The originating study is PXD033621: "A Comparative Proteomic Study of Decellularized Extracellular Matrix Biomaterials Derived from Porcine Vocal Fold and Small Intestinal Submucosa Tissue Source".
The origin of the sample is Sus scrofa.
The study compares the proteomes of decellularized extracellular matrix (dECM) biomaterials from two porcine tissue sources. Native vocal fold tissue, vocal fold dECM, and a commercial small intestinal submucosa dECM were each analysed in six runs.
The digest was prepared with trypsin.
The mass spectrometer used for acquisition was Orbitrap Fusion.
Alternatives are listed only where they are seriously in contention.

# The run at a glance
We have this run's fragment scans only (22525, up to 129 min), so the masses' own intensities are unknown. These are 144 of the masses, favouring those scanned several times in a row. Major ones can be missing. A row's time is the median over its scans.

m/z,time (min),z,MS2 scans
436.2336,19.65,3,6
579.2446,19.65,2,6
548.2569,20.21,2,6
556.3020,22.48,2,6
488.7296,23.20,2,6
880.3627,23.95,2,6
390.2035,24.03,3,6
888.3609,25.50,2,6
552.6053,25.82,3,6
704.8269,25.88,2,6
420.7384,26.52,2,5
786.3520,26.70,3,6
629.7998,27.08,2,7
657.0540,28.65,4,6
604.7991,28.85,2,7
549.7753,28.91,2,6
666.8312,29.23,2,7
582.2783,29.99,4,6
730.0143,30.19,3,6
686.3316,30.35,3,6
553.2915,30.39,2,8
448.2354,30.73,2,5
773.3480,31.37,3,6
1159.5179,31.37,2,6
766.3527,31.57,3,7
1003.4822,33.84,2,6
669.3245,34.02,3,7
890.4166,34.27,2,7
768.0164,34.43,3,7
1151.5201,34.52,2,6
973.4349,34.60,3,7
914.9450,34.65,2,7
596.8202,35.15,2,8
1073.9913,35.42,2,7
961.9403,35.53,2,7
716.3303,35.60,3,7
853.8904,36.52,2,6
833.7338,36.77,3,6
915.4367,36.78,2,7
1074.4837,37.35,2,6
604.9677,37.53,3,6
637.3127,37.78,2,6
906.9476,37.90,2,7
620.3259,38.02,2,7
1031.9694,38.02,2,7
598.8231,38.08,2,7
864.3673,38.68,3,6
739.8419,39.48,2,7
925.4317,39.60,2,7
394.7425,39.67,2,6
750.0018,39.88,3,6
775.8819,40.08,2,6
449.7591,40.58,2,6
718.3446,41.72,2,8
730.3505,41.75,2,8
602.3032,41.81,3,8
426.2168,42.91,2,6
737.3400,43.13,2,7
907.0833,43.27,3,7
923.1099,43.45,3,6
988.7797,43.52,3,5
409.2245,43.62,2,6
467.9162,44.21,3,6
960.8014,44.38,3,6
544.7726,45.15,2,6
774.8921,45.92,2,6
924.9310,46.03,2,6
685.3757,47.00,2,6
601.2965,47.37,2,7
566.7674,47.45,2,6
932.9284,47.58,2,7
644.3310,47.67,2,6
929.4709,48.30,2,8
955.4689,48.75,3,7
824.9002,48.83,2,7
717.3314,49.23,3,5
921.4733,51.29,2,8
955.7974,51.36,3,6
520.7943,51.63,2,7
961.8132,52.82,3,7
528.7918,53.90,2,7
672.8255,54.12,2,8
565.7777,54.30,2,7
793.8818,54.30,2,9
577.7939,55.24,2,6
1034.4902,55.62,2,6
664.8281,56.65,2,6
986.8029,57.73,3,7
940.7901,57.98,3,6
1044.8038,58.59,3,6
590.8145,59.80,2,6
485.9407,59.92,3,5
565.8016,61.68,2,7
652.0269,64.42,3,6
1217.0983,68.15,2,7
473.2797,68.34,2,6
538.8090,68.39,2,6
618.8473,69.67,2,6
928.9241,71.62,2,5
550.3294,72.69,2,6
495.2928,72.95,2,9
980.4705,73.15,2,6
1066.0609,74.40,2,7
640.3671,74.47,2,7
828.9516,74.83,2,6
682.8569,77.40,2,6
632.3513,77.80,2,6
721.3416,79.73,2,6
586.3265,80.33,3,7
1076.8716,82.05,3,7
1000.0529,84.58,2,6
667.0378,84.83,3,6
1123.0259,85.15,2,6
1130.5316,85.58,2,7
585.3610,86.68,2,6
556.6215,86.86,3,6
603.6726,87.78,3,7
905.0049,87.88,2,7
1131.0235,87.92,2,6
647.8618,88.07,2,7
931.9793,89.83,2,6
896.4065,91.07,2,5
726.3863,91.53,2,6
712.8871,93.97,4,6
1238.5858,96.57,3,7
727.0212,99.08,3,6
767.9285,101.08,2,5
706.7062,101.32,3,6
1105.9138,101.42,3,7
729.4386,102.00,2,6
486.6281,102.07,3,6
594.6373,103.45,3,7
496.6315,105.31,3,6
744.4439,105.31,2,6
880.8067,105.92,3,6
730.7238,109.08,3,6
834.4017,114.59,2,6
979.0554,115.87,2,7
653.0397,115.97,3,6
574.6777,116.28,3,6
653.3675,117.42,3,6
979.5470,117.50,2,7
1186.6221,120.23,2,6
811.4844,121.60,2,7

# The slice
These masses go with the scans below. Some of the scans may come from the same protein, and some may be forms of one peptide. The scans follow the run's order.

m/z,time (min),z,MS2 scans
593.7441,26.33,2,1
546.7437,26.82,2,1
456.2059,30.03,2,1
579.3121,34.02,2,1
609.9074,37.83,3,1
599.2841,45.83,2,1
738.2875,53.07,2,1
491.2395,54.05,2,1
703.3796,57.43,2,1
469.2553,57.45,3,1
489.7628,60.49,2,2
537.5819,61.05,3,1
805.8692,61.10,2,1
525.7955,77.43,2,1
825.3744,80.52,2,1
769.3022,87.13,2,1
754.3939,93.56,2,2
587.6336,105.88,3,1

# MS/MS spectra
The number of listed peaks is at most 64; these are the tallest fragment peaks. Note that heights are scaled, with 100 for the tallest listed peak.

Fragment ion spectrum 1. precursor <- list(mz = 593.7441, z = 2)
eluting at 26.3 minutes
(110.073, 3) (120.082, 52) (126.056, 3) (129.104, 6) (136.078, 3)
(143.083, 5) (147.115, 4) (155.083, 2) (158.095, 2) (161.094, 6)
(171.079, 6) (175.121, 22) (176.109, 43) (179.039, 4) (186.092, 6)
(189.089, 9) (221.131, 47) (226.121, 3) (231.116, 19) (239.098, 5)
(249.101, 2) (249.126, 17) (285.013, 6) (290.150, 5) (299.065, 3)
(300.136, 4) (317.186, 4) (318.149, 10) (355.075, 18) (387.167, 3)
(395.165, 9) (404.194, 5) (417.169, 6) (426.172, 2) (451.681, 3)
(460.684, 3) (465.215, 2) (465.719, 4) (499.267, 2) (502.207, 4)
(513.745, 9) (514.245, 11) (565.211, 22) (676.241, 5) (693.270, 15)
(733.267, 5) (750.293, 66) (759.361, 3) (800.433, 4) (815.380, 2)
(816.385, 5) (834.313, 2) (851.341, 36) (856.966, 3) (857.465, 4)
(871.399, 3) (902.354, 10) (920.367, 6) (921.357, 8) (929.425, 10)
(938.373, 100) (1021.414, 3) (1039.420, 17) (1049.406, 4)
Potential peptides:
1) FTSTGQC(cm)NDR, 99%
Source protein: Fibrillin-1 (FBN1, Q9TV36)
Labelled peaks: F immonium 120.082 | y1-NH3 158.095 | TS-CO internal 161.094 | TS-H2O internal 171.079 | y1 175.121 | TS internal 189.089 | a2 221.131 | b2-H2O 231.116 | b2 249.126 | y2 290.150 | b3-H2O 318.149 | y3-NH3 387.167 | y3 404.194 | y7-H2O++ 417.169 | y7++ 426.172 | y8-H2O++ 460.684 | y4 565.211 | y5-NH3 676.241 | y5 693.270 | y6-NH3 733.267 | y6 750.293 | y7-NH3 834.313 | y7 851.341 | y8-H2O 920.367 | y8 938.373 | y9-H2O 1021.414 | y9 1039.420

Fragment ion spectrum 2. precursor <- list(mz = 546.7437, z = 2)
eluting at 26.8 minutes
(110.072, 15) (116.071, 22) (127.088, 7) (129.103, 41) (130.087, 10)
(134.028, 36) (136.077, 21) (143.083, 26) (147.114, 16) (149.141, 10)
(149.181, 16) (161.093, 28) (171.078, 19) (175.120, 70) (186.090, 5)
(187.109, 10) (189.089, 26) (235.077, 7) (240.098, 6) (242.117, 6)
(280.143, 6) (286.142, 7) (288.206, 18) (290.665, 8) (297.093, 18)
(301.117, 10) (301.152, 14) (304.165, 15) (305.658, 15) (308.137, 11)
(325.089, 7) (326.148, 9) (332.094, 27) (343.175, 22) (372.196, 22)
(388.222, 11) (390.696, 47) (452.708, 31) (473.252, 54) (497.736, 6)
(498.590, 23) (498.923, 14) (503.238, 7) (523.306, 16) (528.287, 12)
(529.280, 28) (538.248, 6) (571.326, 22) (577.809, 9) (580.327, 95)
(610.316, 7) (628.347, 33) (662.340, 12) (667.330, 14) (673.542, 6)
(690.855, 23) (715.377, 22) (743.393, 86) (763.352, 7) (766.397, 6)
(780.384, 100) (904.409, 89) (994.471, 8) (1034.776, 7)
Potential peptides:
1) STC(cm)YGGYKR, 98%
Source protein: Fibrillin-1 (FBN1, Q9TV36)
Labelled peaks: Y immonium 136.077 | a2 161.093 | b2-H2O 171.078 | y1 175.120 | b2 189.089 | y5++ 290.665 | b3-H2O 332.094 | y6++ 372.196 | y7++ 452.708 | y8++ 503.238 | y4 523.306 | y5 580.327 | y6 743.393 | y7 904.409

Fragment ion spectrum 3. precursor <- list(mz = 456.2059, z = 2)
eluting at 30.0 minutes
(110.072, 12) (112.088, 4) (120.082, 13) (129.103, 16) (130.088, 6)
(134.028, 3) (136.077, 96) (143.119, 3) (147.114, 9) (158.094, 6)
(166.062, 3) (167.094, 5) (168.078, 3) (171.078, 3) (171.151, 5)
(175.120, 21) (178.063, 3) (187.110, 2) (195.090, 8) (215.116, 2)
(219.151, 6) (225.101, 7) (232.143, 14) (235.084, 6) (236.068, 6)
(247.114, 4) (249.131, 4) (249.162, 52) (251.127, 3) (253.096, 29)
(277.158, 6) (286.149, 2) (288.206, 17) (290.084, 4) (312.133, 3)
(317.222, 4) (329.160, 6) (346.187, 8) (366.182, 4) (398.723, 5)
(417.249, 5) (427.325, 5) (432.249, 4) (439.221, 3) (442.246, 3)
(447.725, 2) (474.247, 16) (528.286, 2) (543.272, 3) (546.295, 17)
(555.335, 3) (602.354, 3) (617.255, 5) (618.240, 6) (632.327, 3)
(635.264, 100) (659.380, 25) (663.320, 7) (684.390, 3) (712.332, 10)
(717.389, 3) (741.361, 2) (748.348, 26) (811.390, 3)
Potential peptides:
1) YLC(cm)QNGR, 99%
Source protein: a variant or close relative of Fibrillin-1 (FBN1, Q9TV36)
Labelled peaks: R-NH3 immonium 112.088 | Y immonium 136.077 | y1-NH3 158.094 | y1 175.120 | y2-NH3 215.116 | y2 232.143 | a2 249.162 | b2 277.158 | C(cm)Q internal 290.084 | y3-NH3 329.160 | y3 346.187 | y4 474.247 | y5-NH3 618.240 | y5 635.264 | y6 748.348
Apparently also in the isolation window: DHIEEIR, 2+, precursor 456.23. Ions: b2 253.096 | y2 288.206 | b3 366.182 | y3 417.249 | y4 546.295 | y5 659.380

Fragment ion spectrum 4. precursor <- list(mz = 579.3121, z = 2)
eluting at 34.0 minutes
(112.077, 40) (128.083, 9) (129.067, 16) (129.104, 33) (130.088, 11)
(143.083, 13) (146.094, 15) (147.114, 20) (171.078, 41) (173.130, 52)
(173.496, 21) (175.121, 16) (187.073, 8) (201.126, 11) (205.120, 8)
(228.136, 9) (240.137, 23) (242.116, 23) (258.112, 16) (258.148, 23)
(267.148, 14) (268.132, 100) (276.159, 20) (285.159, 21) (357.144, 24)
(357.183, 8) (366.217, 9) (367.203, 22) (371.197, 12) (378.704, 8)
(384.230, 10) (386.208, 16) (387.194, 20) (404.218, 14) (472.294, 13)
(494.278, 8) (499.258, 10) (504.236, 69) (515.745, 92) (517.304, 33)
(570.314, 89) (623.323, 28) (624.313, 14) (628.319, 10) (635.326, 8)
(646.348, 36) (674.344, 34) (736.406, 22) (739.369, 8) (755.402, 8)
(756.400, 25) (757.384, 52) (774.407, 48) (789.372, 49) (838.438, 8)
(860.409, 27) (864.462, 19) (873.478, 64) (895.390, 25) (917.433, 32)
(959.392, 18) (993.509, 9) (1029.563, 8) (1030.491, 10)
Potential peptides:
1) QK(fo)VQELQEK, 70%
2) (fo)-QKVQELQEK, 20%
Source protein: Apolipoprotein A-I (APOA1, P18648)
Labelled peaks, taking the likeliest candidate: y1-H2O 129.104 | y1-NH3 130.088 | y1 147.114 | VQ internal 228.136 | QE internal 258.112 | y2-H2O 258.148 | b2-H2O 267.148 | b2-NH3 268.132 | y2 276.159 | b2 285.159 | VQE internal 357.183 | b3-H2O 366.217 | b3-NH3 367.203 | QEL internal 371.197 | y6-H2O++ 378.704 | b3 384.230 | y3-H2O 386.208 | y3-NH3 387.194 | y3 404.218 | b4-H2O 494.278 | QELQ internal 499.258 | y4 517.304 | precursor-H2O++ 570.314 | b5-H2O 623.323 | y5 646.348 | b6-H2O 736.406 | y6-H2O 756.400 | y6-NH3 757.384 | y6 774.407 | b7-H2O 864.462 | y7 873.478 | b8-H2O 993.509 | y8 1029.563

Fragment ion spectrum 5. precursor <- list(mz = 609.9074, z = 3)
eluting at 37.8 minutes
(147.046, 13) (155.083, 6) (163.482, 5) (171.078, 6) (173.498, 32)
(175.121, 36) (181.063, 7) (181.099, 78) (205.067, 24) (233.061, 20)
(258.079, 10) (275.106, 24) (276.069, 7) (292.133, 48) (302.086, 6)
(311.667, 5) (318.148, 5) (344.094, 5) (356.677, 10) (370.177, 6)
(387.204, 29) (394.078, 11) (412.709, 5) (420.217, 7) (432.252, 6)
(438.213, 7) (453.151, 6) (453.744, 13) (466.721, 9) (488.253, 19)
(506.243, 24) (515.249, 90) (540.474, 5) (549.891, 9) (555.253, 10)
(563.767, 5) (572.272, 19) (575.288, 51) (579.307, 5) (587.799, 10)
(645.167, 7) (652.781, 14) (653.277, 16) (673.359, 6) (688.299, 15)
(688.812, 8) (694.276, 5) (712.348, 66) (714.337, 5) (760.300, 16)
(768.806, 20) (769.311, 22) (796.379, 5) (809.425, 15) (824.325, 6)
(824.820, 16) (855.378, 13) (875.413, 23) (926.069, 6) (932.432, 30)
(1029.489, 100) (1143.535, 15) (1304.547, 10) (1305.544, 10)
Potential peptides:
1) YQC(cm)AC(cm)NPGYHSTPDR, 99%
Source protein: a variant or close relative of Fibrillin-1 (FBN1, Q9TV36)
Labelled peaks: PG internal 155.083 | y1 175.121 | C(cm)A-CO internal 205.067 | C(cm)A internal 233.061 | b2-NH3 275.106 | C(cm)N internal 276.069 | b2 292.133 | PGY internal 318.148 | y6++ 356.677 | y3-NH3 370.177 | y3 387.204 | C(cm)AC(cm) internal 394.078 | y7++ 438.213 | b3 453.151 | y8++ 466.721 | y4 488.253 | y9-H2O++ 506.243 | y9++ 515.249 | y10++ 572.272 | y5 575.288 | y11++ 652.781 | y11++ isotope 653.277 | y12++ 688.299 | y6 712.348 | y13-NH3++ 760.300 | y13++ 768.806 | y13++ isotope 769.311 | y14-NH3++ 824.325 | y7 875.413 | y8 932.432 | y9 1029.489 | y10 1143.535 | y11 1304.547 | y11 isotope 1305.544

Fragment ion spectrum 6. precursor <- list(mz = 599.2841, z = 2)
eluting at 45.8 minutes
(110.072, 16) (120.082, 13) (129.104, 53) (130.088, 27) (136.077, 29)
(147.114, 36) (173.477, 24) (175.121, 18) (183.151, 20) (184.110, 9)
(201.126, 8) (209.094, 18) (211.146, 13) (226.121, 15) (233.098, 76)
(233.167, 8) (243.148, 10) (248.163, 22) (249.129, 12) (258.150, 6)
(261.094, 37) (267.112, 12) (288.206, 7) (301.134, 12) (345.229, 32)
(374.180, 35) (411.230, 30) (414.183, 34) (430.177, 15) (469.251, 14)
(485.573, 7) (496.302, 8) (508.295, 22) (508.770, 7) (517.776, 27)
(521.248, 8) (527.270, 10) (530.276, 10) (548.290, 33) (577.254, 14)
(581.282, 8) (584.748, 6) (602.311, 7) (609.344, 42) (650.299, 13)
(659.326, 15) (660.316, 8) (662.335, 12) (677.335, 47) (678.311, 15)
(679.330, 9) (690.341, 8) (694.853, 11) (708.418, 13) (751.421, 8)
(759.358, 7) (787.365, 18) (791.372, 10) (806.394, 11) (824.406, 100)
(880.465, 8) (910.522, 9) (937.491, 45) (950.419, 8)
Potential peptides:
1) M(diox)PLFEHYTK, 90%
Source protein: Cytosol aminopeptidase (LAP3, P28839)
Labelled peaks: H immonium 110.072 | F immonium 120.082 | y1-H2O 129.104 | y1-NH3 130.088 | Y immonium 136.077 | y1 147.114 | PL-CO internal 183.151 | PL internal 211.146 | a2 233.098 | y2 248.163 | b2 261.094 | EH internal 267.112 | HY internal 301.134 | b3 374.180 | y3 411.230 | FEH internal 414.183 | EHY internal 430.177 | y7++ 469.251 | y8-H2O++ 508.770 | y8++ 517.776 | b4 521.248 | LFEH internal 527.270 | y4-H2O 530.276 | y4 548.290 | b5 650.299 | y5-H2O 659.326 | y5-NH3 660.316 | y5 677.335 | a6 759.358 | b6 787.365 | y6-H2O 806.394 | y6 824.406 | y7 937.491 | b7 950.419

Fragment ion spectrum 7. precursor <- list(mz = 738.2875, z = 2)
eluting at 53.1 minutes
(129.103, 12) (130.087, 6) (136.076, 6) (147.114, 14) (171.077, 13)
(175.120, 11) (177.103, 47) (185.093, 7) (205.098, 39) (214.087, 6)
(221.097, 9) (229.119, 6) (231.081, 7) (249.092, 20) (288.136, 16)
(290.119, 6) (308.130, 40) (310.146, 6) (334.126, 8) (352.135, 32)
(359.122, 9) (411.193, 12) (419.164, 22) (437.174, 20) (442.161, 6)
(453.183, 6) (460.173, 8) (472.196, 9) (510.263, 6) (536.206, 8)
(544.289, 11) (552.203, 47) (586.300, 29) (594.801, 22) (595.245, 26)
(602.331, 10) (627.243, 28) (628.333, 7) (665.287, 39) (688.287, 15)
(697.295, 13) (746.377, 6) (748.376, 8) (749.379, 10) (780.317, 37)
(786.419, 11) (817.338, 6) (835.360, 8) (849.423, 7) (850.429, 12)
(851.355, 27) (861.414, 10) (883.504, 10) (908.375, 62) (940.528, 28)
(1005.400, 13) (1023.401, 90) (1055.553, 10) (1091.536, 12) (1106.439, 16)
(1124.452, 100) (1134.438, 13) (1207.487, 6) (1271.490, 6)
Potential peptides:
1) GFM(ox)TN(deam)GADIDEC(cm)K, 99%
Source protein: Fibrillin-1 (FBN1, Q9TV36)
Labelled peaks: y1-H2O 129.103 | y1-NH3 130.087 | y1 147.114 | a2 177.103 | b2 205.098 | M(ox)T-CO internal 221.097 | DI internal 229.119 | M(ox)T-H2O internal 231.081 | M(ox)T internal 249.092 | b3-CH4SO 288.136 | y2-H2O 290.119 | y2 308.130 | b3-H2O 334.126 | b3 352.135 | N(deam)GAD internal 359.122 | y3-H2O 419.164 | y3 437.174 | b4 453.183 | y4 552.203 | y11-H2O++ 627.243 | y5 665.287 | y6 780.317 | y7 851.355 | y8 908.375 | y9-H2O 1005.400 | y9 1023.401 | y10-H2O 1106.439 | y10 1124.452 | y11-CH4SO 1207.487 | y11 1271.490

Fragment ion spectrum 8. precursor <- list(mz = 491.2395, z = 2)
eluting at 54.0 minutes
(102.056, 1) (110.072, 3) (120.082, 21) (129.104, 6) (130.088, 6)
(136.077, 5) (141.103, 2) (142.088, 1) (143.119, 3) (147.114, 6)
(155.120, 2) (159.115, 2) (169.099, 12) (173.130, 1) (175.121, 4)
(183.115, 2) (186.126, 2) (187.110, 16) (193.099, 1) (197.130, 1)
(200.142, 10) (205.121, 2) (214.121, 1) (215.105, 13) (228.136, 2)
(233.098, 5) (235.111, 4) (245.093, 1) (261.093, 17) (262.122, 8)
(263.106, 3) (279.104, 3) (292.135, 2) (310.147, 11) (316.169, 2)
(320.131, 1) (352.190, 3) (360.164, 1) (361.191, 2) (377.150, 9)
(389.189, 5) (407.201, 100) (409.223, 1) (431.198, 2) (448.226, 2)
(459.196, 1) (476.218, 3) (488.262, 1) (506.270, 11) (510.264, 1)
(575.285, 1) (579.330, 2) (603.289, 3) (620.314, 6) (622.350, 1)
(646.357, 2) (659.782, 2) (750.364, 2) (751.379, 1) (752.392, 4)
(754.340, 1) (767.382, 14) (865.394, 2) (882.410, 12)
Potential peptides:
1) VDFNVPM(diox)K, 90%
Source protein: Phosphoglycerate kinase 1 (PGK1, Q7SIB7) (or a close relative)
Labelled peaks: F immonium 120.082 | y1-H2O 129.104 | y1-NH3 130.088 | y1 147.114 | NV-CO internal 186.126 | a2 187.110 | VP internal 197.130 | NV internal 214.121 | b2 215.105 | PM(diox)-CO internal 233.098 | DF-CO internal 235.111 | PM(diox) internal 261.093 | FN internal 262.122 | DF internal 263.106 | y2-H2O 292.135 | y2 310.147 | VPM(diox) internal 360.164 | FNV internal 361.191 | DFN internal 377.150 | y3-H2O 389.189 | y3 407.201 | a4 448.226 | b4-NH3 459.196 | b4 476.218 | y4-H2O 488.262 | y4 506.270 | b5 575.285 | y5-NH3 603.289 | y5 620.314 | y6-NH3 750.364 | y6 767.382 | y7 882.410

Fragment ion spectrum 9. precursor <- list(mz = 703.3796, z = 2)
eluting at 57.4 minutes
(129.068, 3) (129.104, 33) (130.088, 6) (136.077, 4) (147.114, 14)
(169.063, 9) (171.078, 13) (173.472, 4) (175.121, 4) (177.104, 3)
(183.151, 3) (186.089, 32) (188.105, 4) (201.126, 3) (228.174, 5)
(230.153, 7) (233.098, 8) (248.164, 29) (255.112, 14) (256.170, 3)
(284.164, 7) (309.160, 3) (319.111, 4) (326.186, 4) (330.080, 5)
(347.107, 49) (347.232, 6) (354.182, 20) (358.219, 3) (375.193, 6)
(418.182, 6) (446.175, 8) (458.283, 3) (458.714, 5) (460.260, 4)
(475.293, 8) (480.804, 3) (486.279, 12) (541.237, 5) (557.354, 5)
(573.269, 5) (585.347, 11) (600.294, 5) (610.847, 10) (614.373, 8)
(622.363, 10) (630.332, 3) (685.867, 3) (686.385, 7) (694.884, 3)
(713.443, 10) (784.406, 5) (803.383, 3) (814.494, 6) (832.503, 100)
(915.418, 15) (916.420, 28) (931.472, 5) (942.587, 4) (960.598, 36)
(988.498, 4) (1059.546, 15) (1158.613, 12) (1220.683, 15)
Potential peptides:
1) GQC(cm)VKPLFGAVTK, 99%
Source protein: Fibrillin-1 (FBN1, Q9TV36)
Labelled peaks: GA internal 129.068 | y1-H2O 129.104 | y1-NH3 130.088 | y1 147.114 | b2-NH3 169.063 | b2 186.089 | VT internal 201.126 | VK internal 228.174 | y2-H2O 230.153 | y2 248.164 | a3 319.111 | b3-NH3 330.080 | b3 347.107 | y3 347.232 | PLF internal 358.219 | a4 418.182 | b4 446.175 | y5 475.293 | y9++ 480.804 | PLFGA internal 486.279 | PLFGAV internal 585.347 | y11++ 610.847 | y6 622.363 | b12++ 630.332 | b7 784.406 | y8-H2O 814.494 | y8 832.503 | b8 931.472 | y9-H2O 942.587 | y9 960.598 | b9 988.498 | b10 1059.546 | b11 1158.613 | y11 1220.683

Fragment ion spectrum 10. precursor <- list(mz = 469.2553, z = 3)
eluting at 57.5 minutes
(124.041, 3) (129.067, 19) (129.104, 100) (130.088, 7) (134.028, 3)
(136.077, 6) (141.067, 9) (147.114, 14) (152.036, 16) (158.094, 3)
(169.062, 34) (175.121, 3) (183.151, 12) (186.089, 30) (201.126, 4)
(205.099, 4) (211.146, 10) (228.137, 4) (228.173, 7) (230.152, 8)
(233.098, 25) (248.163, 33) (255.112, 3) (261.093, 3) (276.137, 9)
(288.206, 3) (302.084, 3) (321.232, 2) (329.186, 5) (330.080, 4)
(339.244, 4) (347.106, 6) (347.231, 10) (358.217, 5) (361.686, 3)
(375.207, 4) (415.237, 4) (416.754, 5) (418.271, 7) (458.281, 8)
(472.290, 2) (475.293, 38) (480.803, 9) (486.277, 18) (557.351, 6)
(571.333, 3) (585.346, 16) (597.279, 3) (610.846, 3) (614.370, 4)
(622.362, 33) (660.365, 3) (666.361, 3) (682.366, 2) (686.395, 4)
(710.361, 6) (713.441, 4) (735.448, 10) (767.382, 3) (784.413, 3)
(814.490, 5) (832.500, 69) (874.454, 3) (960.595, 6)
The same neutral mass as scan 9, in a different charge state and at about the same time. Shared peaks include that scan's y2, y3, y5, y6, y8, y9, y9++ and y11++.
Potential peptides:
1) GQC(cm)VKPLFGAVTK, 99%
Source protein: Fibrillin-1 (FBN1, Q9TV36)
Labelled peaks: GA internal 129.067 | y1-H2O 129.104 | y1-NH3 130.088 | y1 147.114 | a2 158.094 | b2-NH3 169.062 | PL-CO internal 183.151 | b2 186.089 | y4-NH3++ 201.126 | FG internal 205.099 | PL internal 211.146 | GAV internal 228.137 | VK internal 228.173 | y2-H2O 230.152 | C(cm)V-CO internal 233.098 | y2 248.163 | C(cm)V internal 261.093 | FGA internal 276.137 | GAVT internal 329.186 | b3-NH3 330.080 | KPL internal 339.244 | b3 347.106 | y3 347.231 | PLF internal 358.217 | FGAV internal 375.207 | PLFG internal 415.237 | y8++ 416.754 | y4 418.271 | y9-NH3++ 472.290 | y5 475.293 | y9++ 480.803 | PLFGA internal 486.277 | PLFGAV internal 585.346 | y11++ 610.846 | y6 622.362 | y12-NH3++ 666.361 | y7 735.448 | b7-NH3 767.382 | b7 784.413 | y8-H2O 814.490 | y8 832.500 | y9 960.595

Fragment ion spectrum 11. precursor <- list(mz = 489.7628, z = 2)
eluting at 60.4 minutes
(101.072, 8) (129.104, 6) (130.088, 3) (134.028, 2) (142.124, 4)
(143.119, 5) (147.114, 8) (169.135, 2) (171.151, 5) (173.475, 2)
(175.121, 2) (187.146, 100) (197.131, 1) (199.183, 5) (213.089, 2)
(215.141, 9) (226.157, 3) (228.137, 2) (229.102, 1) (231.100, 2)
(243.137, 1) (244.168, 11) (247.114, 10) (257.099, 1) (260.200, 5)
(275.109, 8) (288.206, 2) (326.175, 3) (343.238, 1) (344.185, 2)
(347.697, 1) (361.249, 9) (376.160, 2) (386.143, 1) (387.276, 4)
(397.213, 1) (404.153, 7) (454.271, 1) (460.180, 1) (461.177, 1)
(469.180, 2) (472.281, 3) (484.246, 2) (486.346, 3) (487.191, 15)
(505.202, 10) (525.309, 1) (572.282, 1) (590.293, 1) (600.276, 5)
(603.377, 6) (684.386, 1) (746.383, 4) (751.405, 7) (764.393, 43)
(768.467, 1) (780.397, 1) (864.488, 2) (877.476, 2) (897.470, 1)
Potential peptides:
1) TIC(cm)IETIK, 99%
Source protein: Fibrillin-1 (FBN1, Q9TV36)
Labelled peaks: y1-H2O 129.104 | y1-NH3 130.088 | y1 147.114 | a2 187.146 | b2-H2O 197.131 | ET-H2O internal 213.089 | b2 215.141 | ET internal 231.100 | IE internal 243.137 | IC(cm)-CO internal 247.114 | y2 260.200 | IC(cm) internal 275.109 | IET-H2O internal 326.175 | y3-H2O 343.238 | IET internal 344.185 | y3 361.249 | b3 376.160 | C(cm)IE-H2O internal 386.143 | C(cm)IE internal 404.153 | y4-H2O 472.281 | C(cm)IET internal 505.202 | b5-H2O 600.276 | y5 603.377 | y6-H2O 746.383 | y6 764.393 | y7 877.476
Apparently also in the isolation window: ILGPLSYSK, 2+, precursor 489.29. Ions: y3 397.213 | y4 484.246 | y7 751.405 | y8 864.488

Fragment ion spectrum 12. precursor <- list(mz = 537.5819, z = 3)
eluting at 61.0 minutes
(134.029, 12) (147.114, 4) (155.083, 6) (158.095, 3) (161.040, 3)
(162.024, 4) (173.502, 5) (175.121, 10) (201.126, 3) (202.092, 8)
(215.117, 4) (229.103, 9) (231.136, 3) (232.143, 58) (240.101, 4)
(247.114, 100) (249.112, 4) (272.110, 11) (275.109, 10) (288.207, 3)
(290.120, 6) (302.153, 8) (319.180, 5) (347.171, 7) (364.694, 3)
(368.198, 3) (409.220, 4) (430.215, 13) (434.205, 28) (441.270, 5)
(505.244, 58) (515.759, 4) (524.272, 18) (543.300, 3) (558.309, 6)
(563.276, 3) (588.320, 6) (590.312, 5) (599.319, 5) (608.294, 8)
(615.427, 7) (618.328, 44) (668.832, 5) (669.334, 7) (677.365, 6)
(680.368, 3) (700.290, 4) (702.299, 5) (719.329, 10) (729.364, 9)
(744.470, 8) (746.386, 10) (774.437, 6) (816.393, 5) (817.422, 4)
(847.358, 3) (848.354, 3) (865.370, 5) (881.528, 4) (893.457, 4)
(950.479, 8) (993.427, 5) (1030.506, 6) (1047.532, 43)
Potential peptides:
1) C(cm)IC(cm)KPGFQLASDGR, 99%
Source protein: Fibrillin-1 (FBN1, Q9TV36)
Labelled peaks: a1 134.029 | PG internal 155.083 | y1-NH3 158.095 | y1 175.121 | y2-NH3 215.117 | y2 232.143 | a2 247.114 | b2 275.109 | C(cm)K internal 290.120 | PGF internal 302.153 | y3 347.171 | y7-H2O++ 364.694 | PGFQ internal 430.215 | y4 434.205 | y5 505.244 | y10-NH3++ 515.759 | y10++ 524.272 | PGFQL internal 543.300 | y11++ 588.320 | y6 618.328 | y12++ 668.832 | y12++ isotope 669.334 | b6-H2O 700.290 | y7-NH3 729.364 | y7 746.386 | b7-H2O 847.358 | b7 865.370 | y8 893.457 | y9 950.479 | b8 993.427 | y10-NH3 1030.506 | y10 1047.532

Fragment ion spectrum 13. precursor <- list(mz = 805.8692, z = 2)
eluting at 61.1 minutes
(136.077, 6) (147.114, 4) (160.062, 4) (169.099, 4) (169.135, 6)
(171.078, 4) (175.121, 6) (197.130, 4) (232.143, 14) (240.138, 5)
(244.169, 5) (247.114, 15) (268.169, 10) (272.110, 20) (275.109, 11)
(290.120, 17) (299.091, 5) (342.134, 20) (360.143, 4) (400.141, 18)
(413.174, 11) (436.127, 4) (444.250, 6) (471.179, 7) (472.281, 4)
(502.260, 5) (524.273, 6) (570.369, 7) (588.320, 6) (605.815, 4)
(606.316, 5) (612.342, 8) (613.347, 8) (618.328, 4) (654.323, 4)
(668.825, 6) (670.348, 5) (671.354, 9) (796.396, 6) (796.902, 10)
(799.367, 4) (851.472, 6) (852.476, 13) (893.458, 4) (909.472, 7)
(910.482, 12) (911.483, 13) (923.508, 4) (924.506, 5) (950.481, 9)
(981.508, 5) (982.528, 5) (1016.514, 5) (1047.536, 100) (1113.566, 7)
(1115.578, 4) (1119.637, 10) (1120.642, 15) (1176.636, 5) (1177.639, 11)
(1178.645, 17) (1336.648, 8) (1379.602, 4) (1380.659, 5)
The same neutral mass as scan 12, in a different charge state and at about the same time. Shared peaks include scan 12's y2, y6, y8, y9, y10, y10++, y11++ and y12++.
Potential peptides:
1) C(cm)IC(cm)KPGFQLASDGR, 99%
Source protein: Fibrillin-1 (FBN1, Q9TV36)
Labelled peaks: y1 175.121 | y2 232.143 | a2 247.114 | b2 275.109 | b3 436.127 | y10++ 524.273 | y11++ 588.320 | y6 618.328 | y12++ 668.825 | y8 893.458 | y9 950.481 | y10 1047.536 | y12 1336.648 | b12 1379.602

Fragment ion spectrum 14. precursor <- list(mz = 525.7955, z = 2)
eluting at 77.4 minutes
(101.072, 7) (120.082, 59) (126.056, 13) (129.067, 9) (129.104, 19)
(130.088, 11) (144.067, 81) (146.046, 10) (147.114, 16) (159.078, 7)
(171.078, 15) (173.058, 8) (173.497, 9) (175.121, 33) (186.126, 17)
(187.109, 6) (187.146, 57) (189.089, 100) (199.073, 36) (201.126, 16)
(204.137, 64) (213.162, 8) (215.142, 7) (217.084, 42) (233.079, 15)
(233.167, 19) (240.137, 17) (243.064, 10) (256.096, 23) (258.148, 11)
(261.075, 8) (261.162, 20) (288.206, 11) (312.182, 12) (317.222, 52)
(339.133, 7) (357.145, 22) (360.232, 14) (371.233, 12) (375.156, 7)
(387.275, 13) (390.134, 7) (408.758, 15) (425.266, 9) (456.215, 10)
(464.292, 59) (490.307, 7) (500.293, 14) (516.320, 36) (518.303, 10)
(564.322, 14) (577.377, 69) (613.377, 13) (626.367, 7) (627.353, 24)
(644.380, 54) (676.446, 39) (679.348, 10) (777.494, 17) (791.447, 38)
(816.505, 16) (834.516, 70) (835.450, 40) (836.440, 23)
Potential peptides:
1) DTGTVLFLGK, 99%
Source protein: Serpin A3-8 (LOC396685, A0A4X1SFV1)
Labelled peaks: F immonium 120.082 | y1-H2O 129.104 | y1-NH3 130.088 | y1 147.114 | TG internal 159.078 | y2-H2O 186.126 | y2-NH3 187.109 | a2 189.089 | b2-H2O 199.073 | TV internal 201.126 | y2 204.137 | VL internal 213.162 | b2 217.084 | LF-CO internal 233.167 | GTV-H2O internal 240.137 | b3-H2O 256.096 | GTV internal 258.148 | LF internal 261.162 | y3 317.222 | b4-H2O 357.145 | VLF internal 360.232 | GTVL internal 371.233 | b4 375.156 | y8-H2O++ 408.758 | b5-H2O 456.215 | y4 464.292 | y5 577.377 | y6 676.446 | y7 777.494 | y8-H2O 816.505 | y8 834.516

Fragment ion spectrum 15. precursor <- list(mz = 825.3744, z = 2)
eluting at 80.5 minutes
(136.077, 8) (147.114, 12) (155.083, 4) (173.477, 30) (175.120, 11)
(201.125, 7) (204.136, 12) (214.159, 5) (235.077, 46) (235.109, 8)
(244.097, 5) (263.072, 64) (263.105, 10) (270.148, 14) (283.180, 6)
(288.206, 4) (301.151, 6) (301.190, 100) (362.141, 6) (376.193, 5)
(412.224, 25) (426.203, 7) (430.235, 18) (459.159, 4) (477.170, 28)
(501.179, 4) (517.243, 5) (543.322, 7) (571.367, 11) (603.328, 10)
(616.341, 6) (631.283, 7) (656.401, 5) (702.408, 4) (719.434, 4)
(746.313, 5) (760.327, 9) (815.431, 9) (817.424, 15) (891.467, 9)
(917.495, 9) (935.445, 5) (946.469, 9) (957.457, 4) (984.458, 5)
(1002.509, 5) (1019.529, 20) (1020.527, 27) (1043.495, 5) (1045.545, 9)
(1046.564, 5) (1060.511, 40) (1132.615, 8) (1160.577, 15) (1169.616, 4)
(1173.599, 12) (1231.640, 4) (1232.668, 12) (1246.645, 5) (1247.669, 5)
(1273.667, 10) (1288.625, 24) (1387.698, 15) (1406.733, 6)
Potential peptides:
1) TC(cm)VDINEC(cm)LLEPGK, 99%
Source protein: Fibrillin-1 (FBN1, Q9TV36)
Labelled peaks: y1 147.114 | PG internal 155.083 | y2 204.136 | a2 235.077 | NE internal 244.097 | b2 263.072 | y3-H2O 283.180 | y3 301.190 | b3 362.141 | y4-H2O 412.224 | y4 430.235 | b4-H2O 459.159 | b4 477.170 | y5 543.322 | y6 656.401 | y7 817.424 | y8 946.469 | y9-NH3 1043.495 | y9 1060.511 | y10 1173.599 | y11 1288.625 | y12 1387.698

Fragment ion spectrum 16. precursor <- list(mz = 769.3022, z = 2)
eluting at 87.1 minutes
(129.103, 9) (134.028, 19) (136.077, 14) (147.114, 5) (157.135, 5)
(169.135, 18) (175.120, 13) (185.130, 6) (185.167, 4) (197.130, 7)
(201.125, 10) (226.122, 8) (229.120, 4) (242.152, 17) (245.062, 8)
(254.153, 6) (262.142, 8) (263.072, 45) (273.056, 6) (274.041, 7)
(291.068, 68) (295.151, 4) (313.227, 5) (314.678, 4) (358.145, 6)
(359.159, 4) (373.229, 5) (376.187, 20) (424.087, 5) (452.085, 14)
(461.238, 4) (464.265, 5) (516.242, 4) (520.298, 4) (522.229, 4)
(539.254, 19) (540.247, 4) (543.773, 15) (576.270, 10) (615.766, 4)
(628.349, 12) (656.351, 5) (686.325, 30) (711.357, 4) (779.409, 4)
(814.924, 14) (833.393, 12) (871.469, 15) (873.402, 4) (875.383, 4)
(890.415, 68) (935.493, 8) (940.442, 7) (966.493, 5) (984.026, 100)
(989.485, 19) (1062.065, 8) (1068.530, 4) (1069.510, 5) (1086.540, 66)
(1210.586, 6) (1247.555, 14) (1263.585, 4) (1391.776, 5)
Potential peptides:
1) C(cm)EC(cm)PVGFFYNDK, 99%
Source protein: Fibrillin-1 (FBN1, Q9TV36)
Labelled peaks: y1-H2O 129.103 | a1 134.028 | Y immonium 136.077 | y1 147.114 | PV-CO internal 169.135 | PV internal 197.130 | PVG internal 254.153 | y2 262.142 | a2 263.072 | b2-H2O 273.056 | b2 291.068 | C(cm)PV internal 358.145 | y3-NH3 359.159 | y3 376.187 | a3 424.087 | b3 452.085 | y4-NH3 522.229 | y4 539.254 | y9++ 543.773 | y10-NH3++ 615.766 | y5 686.325 | PVGFFY internal 711.357 | y6 833.393 | y7 890.415 | y8 989.485 | y9-H2O 1068.530 | y9-NH3 1069.510 | y9 1086.540 | y10 1247.555

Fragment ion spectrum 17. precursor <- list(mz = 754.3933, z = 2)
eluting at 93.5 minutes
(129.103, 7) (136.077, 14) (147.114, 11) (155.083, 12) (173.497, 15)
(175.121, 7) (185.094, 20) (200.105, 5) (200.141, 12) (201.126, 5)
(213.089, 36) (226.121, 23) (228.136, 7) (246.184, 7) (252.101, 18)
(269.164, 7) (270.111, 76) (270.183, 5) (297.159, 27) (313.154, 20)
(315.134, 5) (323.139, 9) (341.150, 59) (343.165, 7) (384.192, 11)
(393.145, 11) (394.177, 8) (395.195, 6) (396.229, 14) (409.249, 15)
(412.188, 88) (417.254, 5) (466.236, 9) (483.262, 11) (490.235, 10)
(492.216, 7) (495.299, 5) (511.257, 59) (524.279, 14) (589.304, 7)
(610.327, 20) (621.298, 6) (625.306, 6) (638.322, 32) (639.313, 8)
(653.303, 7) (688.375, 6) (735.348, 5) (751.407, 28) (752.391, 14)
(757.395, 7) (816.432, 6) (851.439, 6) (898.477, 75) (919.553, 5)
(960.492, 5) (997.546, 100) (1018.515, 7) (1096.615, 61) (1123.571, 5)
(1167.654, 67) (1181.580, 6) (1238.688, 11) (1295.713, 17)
Potential peptides:
1) DPGAAVVFINDYVK, 99%
Source protein: a variant or close relative of Serpin A3-8 (LOC396685, A0A4X1SFV1)
Labelled peaks: y1-H2O 129.103 | Y immonium 136.077 | y1 147.114 | PG internal 155.083 | a2 185.094 | GAA internal 200.105 | IN-CO internal 200.141 | b2 213.089 | PGA internal 226.121 | IN internal 228.136 | y2 246.184 | b3-H2O 252.101 | b3 270.111 | AVV internal 270.183 | PGAA internal 297.159 | a4 313.154 | b4-H2O 323.139 | b4 341.150 | IND internal 343.165 | a5 384.192 | NDY internal 393.145 | b5-H2O 394.177 | PGAAV internal 396.229 | y3 409.249 | b5 412.188 | AVVF internal 417.254 | a6 483.262 | FIND internal 490.235 | NDYV internal 492.216 | PGAAVV internal 495.299 | b6 511.257 | y4 524.279 | b7 610.327 | y5-NH3 621.298 | y5 638.322 | y13-NH3++ 688.375 | y6 751.407 | b8 757.395 | y7 898.477 | y8 997.546 | y9 1096.615 | y10 1167.654 | y11 1238.688 | y12 1295.713

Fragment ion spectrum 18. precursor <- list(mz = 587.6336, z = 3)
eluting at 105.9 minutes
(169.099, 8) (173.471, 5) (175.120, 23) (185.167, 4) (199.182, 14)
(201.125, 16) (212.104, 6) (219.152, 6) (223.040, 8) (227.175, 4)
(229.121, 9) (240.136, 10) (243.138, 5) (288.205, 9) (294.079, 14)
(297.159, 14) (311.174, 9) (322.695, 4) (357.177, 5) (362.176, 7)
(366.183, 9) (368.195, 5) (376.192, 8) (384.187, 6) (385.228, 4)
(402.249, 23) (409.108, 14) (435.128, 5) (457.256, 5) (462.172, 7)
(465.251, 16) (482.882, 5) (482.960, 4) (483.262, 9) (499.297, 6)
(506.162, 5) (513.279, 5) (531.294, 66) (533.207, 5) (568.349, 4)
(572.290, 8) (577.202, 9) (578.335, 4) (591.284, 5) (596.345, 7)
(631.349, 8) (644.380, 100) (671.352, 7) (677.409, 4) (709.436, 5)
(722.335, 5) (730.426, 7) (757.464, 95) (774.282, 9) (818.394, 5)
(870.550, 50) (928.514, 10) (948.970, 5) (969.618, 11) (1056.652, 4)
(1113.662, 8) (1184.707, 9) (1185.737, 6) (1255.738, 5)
Potential peptides:
1) AC(triox)ADPAAGSVILLENLR, 90%
Source protein: Phosphoglycerate kinase 1 (PGK1, Q7SIB7)
Labelled peaks: PA internal 169.099 | y1 175.120 | IL-CO internal 199.182 | b2 223.040 | IL internal 227.175 | PAA internal 240.136 | LE internal 243.138 | y2 288.205 | b3 294.079 | PAAG internal 297.159 | y5++ 322.695 | LEN internal 357.177 | y3-NH3 385.228 | y3 402.249 | b4 409.108 | PAAGSV internal 483.262 | b5 506.162 | y4-H2O 513.279 | y4 531.294 | b6 577.202 | y5 644.380 | y6 757.464 | b9-H2O 774.282 | y7 870.550 | y8 969.618 | y9 1056.652 | y10 1113.662 | y11 1184.707 | y12 1255.738

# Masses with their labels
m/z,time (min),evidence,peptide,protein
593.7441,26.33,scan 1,FTSTGQC(cm)NDR,FBN1
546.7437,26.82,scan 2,STC(cm)YGGYKR,FBN1
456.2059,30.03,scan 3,YLC(cm)QNGR,a variant or close relative of FBN1
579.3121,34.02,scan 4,QK(fo)VQELQEK (site uncertain),APOA1
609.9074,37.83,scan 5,YQC(cm)AC(cm)NPGYHSTPDR,a variant or close relative of FBN1
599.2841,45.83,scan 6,M(diox)PLFEHYTK,LAP3
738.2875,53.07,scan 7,GFM(ox)TN(deam)GADIDEC(cm)K,FBN1
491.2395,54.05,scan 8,VDFNVPM(diox)K,PGK1 (or a close relative)
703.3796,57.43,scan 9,GQC(cm)VKPLFGAVTK,FBN1
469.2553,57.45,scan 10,GQC(cm)VKPLFGAVTK,FBN1
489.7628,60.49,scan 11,TIC(cm)IETIK,FBN1
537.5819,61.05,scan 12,C(cm)IC(cm)KPGFQLASDGR,FBN1
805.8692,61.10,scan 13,C(cm)IC(cm)KPGFQLASDGR,FBN1
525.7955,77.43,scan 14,DTGTVLFLGK,Serpin A3-8 (A0A4X1SFV1)
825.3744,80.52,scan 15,TC(cm)VDINEC(cm)LLEPGK,FBN1
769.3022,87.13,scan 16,C(cm)EC(cm)PVGFFYNDK,FBN1
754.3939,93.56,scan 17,DPGAAVVFINDYVK,a variant or close relative of Serpin A3-8 (A0A4X1SFV1)
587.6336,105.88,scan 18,AC(triox)ADPAAGSVILLENLR,PGK1

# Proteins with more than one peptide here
- Scans 1, 2, 3, 5, 7, 9, 10, 11, 12, 13, 15 and 16: 10 peptides of Fibrillin-1 (FBN1, Q9TV36) or of its close relatives.
- Scans 8 and 18: 2 peptides of Phosphoglycerate kinase 1 (PGK1, Q7SIB7). These scans cover residues 23-30 and 107-123 of its 417 residues. 1 of the peptides could also come from a close relative.
- Scans 14 and 17: 2 peptides of Serpin A3-8 (LOC396685, A0A4X1SFV1) or of its close relatives.